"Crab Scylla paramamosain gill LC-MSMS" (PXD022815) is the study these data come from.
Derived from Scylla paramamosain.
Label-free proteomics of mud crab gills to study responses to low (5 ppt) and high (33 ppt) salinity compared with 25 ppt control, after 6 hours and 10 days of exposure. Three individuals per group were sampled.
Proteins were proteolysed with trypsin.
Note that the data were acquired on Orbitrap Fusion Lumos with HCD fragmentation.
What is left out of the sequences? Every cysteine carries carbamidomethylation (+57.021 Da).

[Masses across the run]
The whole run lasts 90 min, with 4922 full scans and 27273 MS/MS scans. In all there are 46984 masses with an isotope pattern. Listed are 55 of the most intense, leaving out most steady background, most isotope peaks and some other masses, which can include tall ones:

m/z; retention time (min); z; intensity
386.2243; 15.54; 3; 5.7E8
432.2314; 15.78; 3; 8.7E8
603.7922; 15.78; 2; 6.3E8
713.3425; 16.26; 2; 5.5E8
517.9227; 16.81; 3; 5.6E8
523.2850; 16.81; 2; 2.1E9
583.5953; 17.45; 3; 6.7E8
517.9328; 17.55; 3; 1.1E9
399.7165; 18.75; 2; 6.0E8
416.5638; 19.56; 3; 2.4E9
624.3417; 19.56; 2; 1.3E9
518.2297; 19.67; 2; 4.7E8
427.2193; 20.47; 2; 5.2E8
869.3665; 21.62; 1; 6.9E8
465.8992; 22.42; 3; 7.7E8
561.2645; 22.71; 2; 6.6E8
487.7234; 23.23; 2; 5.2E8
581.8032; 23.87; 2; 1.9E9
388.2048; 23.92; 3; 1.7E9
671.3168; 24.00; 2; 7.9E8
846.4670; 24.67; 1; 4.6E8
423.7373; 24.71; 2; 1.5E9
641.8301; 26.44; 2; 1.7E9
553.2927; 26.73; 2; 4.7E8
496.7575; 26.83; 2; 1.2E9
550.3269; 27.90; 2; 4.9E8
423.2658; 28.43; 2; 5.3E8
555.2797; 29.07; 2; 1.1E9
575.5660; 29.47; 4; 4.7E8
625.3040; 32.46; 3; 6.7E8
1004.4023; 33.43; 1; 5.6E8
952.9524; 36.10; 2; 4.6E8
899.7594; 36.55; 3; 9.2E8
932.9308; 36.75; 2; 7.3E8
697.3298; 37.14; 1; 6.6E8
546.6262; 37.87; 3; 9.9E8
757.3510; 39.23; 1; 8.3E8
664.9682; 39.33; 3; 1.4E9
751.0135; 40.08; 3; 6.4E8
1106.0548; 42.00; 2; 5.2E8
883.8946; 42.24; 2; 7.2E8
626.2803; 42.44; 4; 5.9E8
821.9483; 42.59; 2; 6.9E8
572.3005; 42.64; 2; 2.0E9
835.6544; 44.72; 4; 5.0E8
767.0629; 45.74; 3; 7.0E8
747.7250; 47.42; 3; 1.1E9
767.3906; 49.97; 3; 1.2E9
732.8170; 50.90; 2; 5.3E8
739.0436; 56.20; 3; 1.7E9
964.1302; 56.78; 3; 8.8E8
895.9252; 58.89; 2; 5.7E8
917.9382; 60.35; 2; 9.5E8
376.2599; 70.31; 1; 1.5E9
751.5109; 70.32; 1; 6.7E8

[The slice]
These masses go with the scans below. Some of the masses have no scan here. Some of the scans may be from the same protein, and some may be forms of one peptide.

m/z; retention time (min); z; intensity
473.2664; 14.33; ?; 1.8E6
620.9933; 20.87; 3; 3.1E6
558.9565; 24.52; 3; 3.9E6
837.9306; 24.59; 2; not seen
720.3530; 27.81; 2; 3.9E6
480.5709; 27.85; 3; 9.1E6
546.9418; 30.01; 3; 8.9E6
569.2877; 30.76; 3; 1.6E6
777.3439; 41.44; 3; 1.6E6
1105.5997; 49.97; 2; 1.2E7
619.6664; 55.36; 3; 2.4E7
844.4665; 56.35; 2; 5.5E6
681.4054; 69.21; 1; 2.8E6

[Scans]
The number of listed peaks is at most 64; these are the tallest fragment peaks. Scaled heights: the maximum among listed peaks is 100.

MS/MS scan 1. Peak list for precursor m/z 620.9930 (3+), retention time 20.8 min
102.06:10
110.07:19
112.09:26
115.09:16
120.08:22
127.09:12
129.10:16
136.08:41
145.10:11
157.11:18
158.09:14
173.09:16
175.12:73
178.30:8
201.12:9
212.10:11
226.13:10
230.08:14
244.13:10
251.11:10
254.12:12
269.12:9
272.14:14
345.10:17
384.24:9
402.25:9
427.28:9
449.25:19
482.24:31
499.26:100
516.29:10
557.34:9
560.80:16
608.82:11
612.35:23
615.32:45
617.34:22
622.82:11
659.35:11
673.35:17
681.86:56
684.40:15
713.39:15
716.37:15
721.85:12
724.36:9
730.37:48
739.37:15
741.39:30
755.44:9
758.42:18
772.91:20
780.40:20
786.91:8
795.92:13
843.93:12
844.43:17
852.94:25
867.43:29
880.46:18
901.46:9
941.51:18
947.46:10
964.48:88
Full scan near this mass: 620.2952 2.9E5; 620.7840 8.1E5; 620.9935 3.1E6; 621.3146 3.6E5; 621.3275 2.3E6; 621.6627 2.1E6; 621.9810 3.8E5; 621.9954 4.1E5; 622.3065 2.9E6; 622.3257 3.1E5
Peak identities:
  102.06 imm(E)
  112.09 imm(R-NH3)
  136.08 imm(Y)
  157.11 y(1)-H2O
  158.09 y(1)-NH3
  175.12 y(1)
  254.12 b(2)-NH3
  272.14 y(2)-NH3
  384.24 b(3)
  402.25 y(3)
  449.25 b(7)++
  482.24 b(4)-NH3
  499.26 b(4)
  516.29 y(4)
  560.80 y(9)++
  612.35 b(5)
  615.32 prec-NH3+++
  617.34 y(5)
  622.82 b(10)++
  673.35 b(11)++
  681.86 y(11)++
  713.39 a(6)
  721.85 b(12)-NH3++
  724.36 b(6)-NH3
  730.37 b(12)++
  739.37 y(12)++
  741.39 b(6)
  780.40 y(6)
  786.91 b(13)++
  795.92 y(13)++
  843.93 b(14)++
  844.43 y(14)-NH3++
  852.94 y(14)++
  867.43 y(7)
  880.46 b(7)-NH3
  947.46 y(8)-NH3
  964.48 y(8)
Proposed peptide: RNLDIERPSYTNLNR - very high, 99%
From: a variant or close relative of Tubulin alpha chain (O3P69_017423, A0AAW0TYU5)

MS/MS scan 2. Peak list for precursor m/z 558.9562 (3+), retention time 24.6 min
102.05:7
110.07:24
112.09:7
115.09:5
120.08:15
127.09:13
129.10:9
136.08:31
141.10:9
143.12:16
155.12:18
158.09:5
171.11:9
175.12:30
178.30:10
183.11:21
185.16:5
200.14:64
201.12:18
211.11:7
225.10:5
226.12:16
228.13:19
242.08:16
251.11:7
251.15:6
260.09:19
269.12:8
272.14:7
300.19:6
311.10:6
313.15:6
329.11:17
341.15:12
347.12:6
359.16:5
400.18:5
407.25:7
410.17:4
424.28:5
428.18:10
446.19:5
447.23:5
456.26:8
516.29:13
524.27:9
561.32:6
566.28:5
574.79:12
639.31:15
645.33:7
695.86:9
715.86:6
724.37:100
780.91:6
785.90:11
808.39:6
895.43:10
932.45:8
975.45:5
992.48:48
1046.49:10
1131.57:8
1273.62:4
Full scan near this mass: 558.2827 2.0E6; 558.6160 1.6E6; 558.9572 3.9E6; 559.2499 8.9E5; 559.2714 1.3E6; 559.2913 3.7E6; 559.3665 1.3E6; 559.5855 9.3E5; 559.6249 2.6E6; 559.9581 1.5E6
Peak identities:
  102.05 imm(E)
  112.09 imm(R-NH3)
  136.08 imm(Y)
  143.12 int LG-CO
  158.09 y(1)-NH3
  171.11 int LG
  175.12 y(1)
  200.14 a(2)
  211.11 b(2)-NH3
  228.13 b(2)
  272.14 y(2)-NH3
  456.26 int GIER
  516.29 y(4)
  566.28 y(9)-NH3++
  574.79 y(9)++
  639.31 y(10)++
  645.33 y(5)
  695.86 y(11)++
  715.86 y(12)-NH3++
  724.37 y(12)++
  780.91 y(13)++
  808.39 y(6)
  895.43 y(7)
  975.45 y(8)-NH3
  992.48 y(8)
  1273.62 b(11)
Proposed peptide: NLGIERPSYENLNR - very high, 99%
From: a variant or close relative of Tubulin alpha chain (O3P69_017423, A0AAW0TYU5)

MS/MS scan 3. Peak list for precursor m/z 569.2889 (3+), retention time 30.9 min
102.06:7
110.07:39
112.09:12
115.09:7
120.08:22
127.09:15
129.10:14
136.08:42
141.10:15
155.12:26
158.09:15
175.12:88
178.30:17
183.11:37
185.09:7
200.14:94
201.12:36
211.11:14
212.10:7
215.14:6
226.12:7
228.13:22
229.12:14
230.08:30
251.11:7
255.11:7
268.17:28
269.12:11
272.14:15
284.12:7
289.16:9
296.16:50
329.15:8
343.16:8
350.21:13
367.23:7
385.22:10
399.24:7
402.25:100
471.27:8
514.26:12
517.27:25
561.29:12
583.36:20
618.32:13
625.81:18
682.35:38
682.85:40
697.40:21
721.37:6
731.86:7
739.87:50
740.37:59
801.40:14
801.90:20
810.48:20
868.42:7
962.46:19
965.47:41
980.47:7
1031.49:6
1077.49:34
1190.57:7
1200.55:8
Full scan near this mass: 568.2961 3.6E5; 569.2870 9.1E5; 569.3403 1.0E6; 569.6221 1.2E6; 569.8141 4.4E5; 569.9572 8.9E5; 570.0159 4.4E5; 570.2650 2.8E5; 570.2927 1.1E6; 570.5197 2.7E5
Peak identities:
  102.06 imm(E)
  112.09 imm(R-NH3)
  136.08 imm(Y)
  158.09 y(1)-NH3
  175.12 y(1)
  185.09 int PS
  200.14 a(2)
  201.12 int LD-CO
  211.11 b(2)-NH3
  228.13 b(2)
  229.12 int LD
  272.14 y(2)-NH3
  289.16 y(2)
  343.16 b(3)
  385.22 y(3)-NH3
  399.24 int IER
  402.25 y(3)
  514.26 int DIER
  517.27 y(4)
  561.29 y(9)++
  618.32 y(5)
  625.81 y(10)++
  682.35 y(11)++
  682.85 y(11)++ isotope
  739.87 y(12)++
  740.37 y(12)++ isotope
  868.42 y(7)
  965.47 y(8)
Proposed peptide: NLDIERPSYTN[+0.9840]LNR - very high, 99%
From: a variant or close relative of Tubulin alpha chain (O3P69_017423, A0AAW0TYU5)

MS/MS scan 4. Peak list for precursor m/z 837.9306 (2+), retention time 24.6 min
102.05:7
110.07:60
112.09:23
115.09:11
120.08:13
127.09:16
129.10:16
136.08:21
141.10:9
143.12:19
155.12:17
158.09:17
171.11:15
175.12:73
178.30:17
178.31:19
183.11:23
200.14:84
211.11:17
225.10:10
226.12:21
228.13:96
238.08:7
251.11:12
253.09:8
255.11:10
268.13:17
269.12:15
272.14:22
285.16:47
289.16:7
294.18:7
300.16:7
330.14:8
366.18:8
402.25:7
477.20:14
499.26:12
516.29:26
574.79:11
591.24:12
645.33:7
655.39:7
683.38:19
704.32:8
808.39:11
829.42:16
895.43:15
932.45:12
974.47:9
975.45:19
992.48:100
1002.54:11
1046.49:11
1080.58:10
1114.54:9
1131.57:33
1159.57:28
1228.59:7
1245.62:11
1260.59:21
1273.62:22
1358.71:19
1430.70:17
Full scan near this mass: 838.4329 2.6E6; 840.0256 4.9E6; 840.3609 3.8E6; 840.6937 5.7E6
Same neutral mass as scan 2, in a different charge state and at about the same time. Recurring here: that scan's b(11), y(1), y(4), y(5), y(6), y(7), y(8) and y(9)++.
Peak identities:
  102.05 imm(E)
  112.09 imm(R-NH3)
  136.08 imm(Y)
  143.12 int LG-CO
  158.09 y(1)-NH3
  171.11 int LG
  175.12 y(1)
  200.14 a(2)
  211.11 b(2)-NH3
  228.13 b(2)
  268.13 b(3)-NH3
  272.14 y(2)-NH3
  285.16 b(3)
  289.16 y(2)
  300.16 int GIE
  402.25 y(3)
  477.20 int PSYE
  499.26 y(4)-NH3
  516.29 y(4)
  574.79 y(9)++
  591.24 int PSYEN
  645.33 y(5)
  655.39 a(6)
  683.38 b(6)
  704.32 int PSYENL
  808.39 y(6)
  829.42 prec-NH3++
  895.43 y(7)
  974.47 y(8)-H2O
  975.45 y(8)-NH3
  992.48 y(8)
  1159.57 b(10)
  1245.62 a(11)
  1260.59 y(10)-NH3
  1273.62 b(11)
  1430.70 y(12)-NH3
Proposed peptide: NLGIERPSYENLNR - very high, 99%
From: a variant or close relative of Tubulin alpha chain (O3P69_017423, A0AAW0TYU5)

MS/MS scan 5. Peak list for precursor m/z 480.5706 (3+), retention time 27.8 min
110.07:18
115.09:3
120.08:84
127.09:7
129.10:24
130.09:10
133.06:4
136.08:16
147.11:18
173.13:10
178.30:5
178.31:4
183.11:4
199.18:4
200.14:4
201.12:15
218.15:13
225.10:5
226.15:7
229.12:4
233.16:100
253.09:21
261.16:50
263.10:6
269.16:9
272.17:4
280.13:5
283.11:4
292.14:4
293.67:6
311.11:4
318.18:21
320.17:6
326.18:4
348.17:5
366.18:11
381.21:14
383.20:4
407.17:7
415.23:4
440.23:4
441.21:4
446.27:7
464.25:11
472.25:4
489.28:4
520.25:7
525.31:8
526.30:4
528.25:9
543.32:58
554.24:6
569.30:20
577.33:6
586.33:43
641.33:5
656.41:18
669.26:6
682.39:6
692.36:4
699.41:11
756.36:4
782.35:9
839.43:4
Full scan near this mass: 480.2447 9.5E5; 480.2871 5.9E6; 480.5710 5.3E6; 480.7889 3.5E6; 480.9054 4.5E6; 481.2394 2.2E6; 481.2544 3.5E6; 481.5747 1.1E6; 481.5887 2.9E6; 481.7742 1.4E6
Peak identities:
  110.07 imm(H)
  120.08 imm(F)
  129.10 y(1)-H2O
  130.09 y(1)-NH3
  136.08 imm(Y)
  147.11 y(1)
  201.12 a(2)
  229.12 b(2)
  261.16 y(2)
  348.17 b(3)-H2O
  366.18 b(3)
  554.24 y(4)-NH3
  641.33 b(5)
  756.36 b(6)
  782.35 y(6)-NH3
Proposed peptide: LDHKFDLM[+15.9949]YNK - very high, 98%
From: a variant or close relative of Tubulin alpha chain (O3P69_017423, A0AAW0TYU5)

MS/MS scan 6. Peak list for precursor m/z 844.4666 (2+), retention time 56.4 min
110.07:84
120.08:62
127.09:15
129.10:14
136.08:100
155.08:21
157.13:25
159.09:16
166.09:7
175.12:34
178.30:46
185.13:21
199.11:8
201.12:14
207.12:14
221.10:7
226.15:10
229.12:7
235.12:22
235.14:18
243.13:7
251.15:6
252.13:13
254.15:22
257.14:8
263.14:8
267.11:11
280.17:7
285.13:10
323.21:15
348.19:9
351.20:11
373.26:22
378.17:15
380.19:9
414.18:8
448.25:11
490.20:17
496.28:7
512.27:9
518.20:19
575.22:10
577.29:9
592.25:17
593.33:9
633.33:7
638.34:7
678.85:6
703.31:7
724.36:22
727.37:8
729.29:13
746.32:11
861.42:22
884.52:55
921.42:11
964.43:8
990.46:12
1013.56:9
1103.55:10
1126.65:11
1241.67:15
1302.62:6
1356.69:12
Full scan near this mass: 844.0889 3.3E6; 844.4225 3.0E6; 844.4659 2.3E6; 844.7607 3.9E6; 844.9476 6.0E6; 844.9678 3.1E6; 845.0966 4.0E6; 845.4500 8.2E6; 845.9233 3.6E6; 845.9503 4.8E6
Peak identities:
  136.08 imm(Y)
  157.13 a(2)
  175.12 y(1)
  185.13 b(2)
  348.19 b(3)
  373.26 y(3)
  378.17 int YVD
  512.27 int PTVVD
  884.52 y(8)
  1013.56 y(9)
  1126.65 y(10)
  1241.67 y(11)
Proposed peptide: AIYVDLEPTVVDVVR - very high, 99%
From: a variant or close relative of Tubulin alpha chain (O3P69_017423, A0AAW0TYU5)

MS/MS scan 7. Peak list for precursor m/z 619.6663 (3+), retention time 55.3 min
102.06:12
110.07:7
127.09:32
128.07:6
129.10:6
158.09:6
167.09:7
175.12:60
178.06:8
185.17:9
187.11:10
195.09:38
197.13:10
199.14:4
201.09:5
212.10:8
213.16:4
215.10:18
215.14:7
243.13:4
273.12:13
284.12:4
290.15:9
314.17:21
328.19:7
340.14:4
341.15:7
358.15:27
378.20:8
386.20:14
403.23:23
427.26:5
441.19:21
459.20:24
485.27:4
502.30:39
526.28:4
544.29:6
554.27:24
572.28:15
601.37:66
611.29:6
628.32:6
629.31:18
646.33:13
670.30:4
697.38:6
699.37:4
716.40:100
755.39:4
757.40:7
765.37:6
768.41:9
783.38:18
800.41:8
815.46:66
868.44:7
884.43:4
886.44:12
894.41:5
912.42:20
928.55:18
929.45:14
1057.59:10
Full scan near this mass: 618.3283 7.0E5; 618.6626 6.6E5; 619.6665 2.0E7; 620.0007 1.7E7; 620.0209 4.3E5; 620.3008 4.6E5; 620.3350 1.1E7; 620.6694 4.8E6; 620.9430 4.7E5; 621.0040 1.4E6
Peak identities:
  102.06 imm(E)
  110.07 imm(H)
  158.09 y(1)-NH3
  167.09 a(2)
  175.12 y(1)
  185.17 int IV-CO
  187.11 int VD-CO
  195.09 b(2)
  197.13 int TI-H2O
  199.14 int VV
  213.16 int IV
  215.10 int VD
  215.14 int TI
  243.13 int EI
  273.12 y(2)-NH3
  290.15 y(2)
  314.17 int VDV
  328.19 int IVD
  340.14 b(3)-H2O
  358.15 b(3)
  386.20 y(3)-NH3
  403.23 y(3)
  427.26 int IVDV
  441.19 b(4)-H2O
  459.20 b(4)
  485.27 y(4)-NH3
  502.30 y(4)
  544.29 a(5)
  554.27 b(5)-H2O
  572.28 b(5)
  601.37 y(5)
  611.29 b(6)-H2O
  629.31 b(6)
  699.37 y(6)-NH3
  716.40 y(6)
  783.38 b(7)-NH3
  800.41 b(7)
  815.46 y(7)
  912.42 b(8)-NH3
  928.55 y(8)
  929.45 b(8)
  1057.59 y(9)
Proposed peptide: GHYTIGK[+43.0058]EIVDVVLDR - high, 90%
From: a variant or close relative of Tubulin alpha chain (O3P69_017423, A0AAW0TYU5)

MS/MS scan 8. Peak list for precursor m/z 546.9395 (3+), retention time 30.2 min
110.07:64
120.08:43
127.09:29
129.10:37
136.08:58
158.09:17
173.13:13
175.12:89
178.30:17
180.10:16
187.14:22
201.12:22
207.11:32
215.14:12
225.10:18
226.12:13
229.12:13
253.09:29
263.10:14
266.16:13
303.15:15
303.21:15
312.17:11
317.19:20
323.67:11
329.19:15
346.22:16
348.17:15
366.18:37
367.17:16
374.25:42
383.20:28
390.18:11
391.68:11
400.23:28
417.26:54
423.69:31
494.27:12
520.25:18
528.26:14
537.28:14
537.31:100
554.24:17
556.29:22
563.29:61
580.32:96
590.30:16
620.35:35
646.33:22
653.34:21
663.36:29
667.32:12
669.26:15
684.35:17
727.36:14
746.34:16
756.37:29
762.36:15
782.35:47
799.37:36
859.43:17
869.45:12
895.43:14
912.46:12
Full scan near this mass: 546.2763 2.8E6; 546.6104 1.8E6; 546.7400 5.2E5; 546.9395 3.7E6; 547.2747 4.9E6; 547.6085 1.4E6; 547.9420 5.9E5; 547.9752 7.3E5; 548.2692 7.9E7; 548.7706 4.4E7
Peak identities:
  110.07 imm(H)
  120.08 imm(F)
  136.08 imm(Y)
  158.09 y(1)-NH3
  175.12 y(1)
  201.12 a(2)
  225.10 int DH-CO
  229.12 b(2)
  253.09 int DH
  263.10 int FD
  303.21 y(2)
  348.17 b(3)-H2O
  366.18 b(3)
  391.68 b(6)-NH3++
  400.23 y(3)-NH3
  417.26 y(3)
  520.25 b(4)-NH3
  537.28 b(4)
  563.29 y(4)-NH3
  580.32 y(4)
  663.36 y(5)-CH4SO
  667.32 b(5)-NH3
  684.35 b(5)
  727.36 y(5)
  782.35 b(6)-NH3
  799.37 b(6)
  895.43 b(7)-NH3
  912.46 b(7)
Proposed peptide: LDHK[+43.0058]FDLM[+15.9949]YNKR - high, 90%
From: a variant or close relative of Tubulin alpha chain (O3P69_017423, A0AAW0TYU5)

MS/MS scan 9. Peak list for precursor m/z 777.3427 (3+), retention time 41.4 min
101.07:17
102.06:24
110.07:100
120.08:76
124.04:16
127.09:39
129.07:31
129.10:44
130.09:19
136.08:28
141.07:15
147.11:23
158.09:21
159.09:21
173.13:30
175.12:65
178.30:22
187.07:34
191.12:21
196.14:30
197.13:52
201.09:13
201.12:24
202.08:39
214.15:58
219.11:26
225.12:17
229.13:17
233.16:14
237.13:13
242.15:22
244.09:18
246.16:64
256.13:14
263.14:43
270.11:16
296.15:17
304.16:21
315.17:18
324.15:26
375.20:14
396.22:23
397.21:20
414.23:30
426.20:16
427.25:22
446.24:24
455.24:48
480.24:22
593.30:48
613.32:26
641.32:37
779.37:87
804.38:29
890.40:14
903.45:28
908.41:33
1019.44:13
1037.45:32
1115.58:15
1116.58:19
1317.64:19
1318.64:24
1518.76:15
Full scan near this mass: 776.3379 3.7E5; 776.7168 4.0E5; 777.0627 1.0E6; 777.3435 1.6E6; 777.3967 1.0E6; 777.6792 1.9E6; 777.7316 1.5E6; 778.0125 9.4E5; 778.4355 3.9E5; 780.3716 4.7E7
Peak identities:
  102.06 imm(E)
  110.07 imm(H)
  120.08 imm(F)
  136.08 imm(Y)
  158.09 y(1)-NH3
  159.09 imm(W)
  175.12 y(1)
  187.07 int GE
  191.12 a(2)
  201.09 int AE
  219.11 b(2)
  229.13 y(2)-NH3
  237.13 int VH
  244.09 int GEG
  246.16 y(2)
  263.14 int YV
  296.15 int HW-CO
  324.15 int HW
  375.20 y(3)
  427.25 a(4)
  446.24 y(4)
  455.24 b(4)
  593.30 y(5)
  613.32 a(5)
  641.32 b(5)
  779.37 y(7)
  804.38 b(6)
  890.40 y(8)-H2O
  903.45 b(7)
  908.41 y(8)
  1019.44 y(9)-H2O
  1037.45 y(9)
Proposed peptide: AFVHWYVGEGM[+15.9949]EEGEFAEAR - very high, 99%
From: a variant or close relative of Tubulin alpha chain (O3P69_017423, A0AAW0TYU5)

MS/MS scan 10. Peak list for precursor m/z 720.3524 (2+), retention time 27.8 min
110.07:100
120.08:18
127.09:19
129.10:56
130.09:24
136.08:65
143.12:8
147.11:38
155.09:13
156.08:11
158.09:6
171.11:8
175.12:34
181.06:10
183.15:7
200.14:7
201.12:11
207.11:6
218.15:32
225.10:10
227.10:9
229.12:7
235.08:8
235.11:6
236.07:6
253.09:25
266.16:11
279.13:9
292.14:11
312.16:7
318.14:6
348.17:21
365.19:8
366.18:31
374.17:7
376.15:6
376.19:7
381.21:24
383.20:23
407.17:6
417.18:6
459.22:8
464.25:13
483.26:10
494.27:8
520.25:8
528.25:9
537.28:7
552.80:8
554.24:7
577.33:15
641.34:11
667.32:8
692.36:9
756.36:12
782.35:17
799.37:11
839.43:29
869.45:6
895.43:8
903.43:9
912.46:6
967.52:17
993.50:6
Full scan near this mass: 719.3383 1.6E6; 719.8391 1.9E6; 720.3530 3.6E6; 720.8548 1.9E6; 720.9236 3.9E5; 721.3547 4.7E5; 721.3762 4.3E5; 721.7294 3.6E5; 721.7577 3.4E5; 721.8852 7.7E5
Same neutral mass as scan 5, at another charge and at about the same time. The peaks in common include that scan's b(2), b(3), b(5), b(6) and y(1).
Peak identities:
  110.07 imm(H)
  120.08 imm(F)
  129.10 y(1)-H2O
  130.09 y(1)-NH3
  136.08 imm(Y)
  147.11 y(1)
  201.12 a(2)
  225.10 int DH-CO
  229.12 b(2)
  253.09 int DH
  266.16 int HK
  348.17 b(3)-H2O
  366.18 b(3)
  376.15 int DLM[+15.9949]
  376.19 int FDL
  494.27 b(4)
  641.34 b(5)
  756.36 b(6)
  782.35 y(6)-NH3
  799.37 y(6)
  869.45 b(7)
Proposed peptide: LDHKFDLM[+15.9949]YNK - very high, 99%
From: a variant or close relative of Tubulin alpha chain (O3P69_017423, A0AAW0TYU5)

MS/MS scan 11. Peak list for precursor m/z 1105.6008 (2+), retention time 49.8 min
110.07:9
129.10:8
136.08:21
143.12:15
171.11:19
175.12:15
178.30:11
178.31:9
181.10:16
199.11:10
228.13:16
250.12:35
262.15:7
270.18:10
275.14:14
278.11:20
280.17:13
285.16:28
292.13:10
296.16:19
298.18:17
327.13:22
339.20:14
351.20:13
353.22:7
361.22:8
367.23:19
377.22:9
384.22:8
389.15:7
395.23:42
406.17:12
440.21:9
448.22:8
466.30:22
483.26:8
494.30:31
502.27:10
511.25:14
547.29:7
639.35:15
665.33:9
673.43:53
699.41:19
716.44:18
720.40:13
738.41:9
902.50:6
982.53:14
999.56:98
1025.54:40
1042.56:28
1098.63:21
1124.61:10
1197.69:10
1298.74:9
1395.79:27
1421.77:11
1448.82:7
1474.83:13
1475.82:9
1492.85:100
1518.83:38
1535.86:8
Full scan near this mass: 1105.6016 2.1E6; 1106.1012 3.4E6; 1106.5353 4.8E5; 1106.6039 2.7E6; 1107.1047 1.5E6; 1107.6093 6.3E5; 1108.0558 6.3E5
Peak identities: none made
Proposed peptide: not identified

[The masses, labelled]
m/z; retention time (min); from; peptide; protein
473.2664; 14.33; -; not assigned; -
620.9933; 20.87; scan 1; RNLDIERPSYTNLNR; a variant or close relative of Tubulin alpha chain (A0AAW0TYU5)
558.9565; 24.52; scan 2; NLGIERPSYENLNR; a variant or close relative of Tubulin alpha chain (A0AAW0TYU5)
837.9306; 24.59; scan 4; NLGIERPSYENLNR; a variant or close relative of Tubulin alpha chain (A0AAW0TYU5)
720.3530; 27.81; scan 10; LDHKFDLM[+15.9949]YNK; a variant or close relative of Tubulin alpha chain (A0AAW0TYU5)
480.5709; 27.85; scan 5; LDHKFDLM[+15.9949]YNK; a variant or close relative of Tubulin alpha chain (A0AAW0TYU5)
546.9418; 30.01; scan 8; LDHK[+43.0058]FDLM[+15.9949]YNKR; a variant or close relative of Tubulin alpha chain (A0AAW0TYU5)
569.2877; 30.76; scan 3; NLDIERPSYTN[+0.9840]LNR; a variant or close relative of Tubulin alpha chain (A0AAW0TYU5)
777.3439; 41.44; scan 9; AFVHWYVGEGM[+15.9949]EEGEFAEAR; a variant or close relative of Tubulin alpha chain (A0AAW0TYU5)
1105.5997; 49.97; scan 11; not assigned; -
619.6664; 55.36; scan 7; GHYTIGK[+43.0058]EIVDVVLDR; a variant or close relative of Tubulin alpha chain (A0AAW0TYU5)
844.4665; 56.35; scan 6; AIYVDLEPTVVDVVR; a variant or close relative of Tubulin alpha chain (A0AAW0TYU5)
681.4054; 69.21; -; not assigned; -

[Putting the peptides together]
- Scans 1, 2, 3, 4, 5, 6, 7, 8, 9 and 10: 8 peptides of Tubulin alpha chain (O3P69_017423, A0AAW0TYU5) or of its close relatives.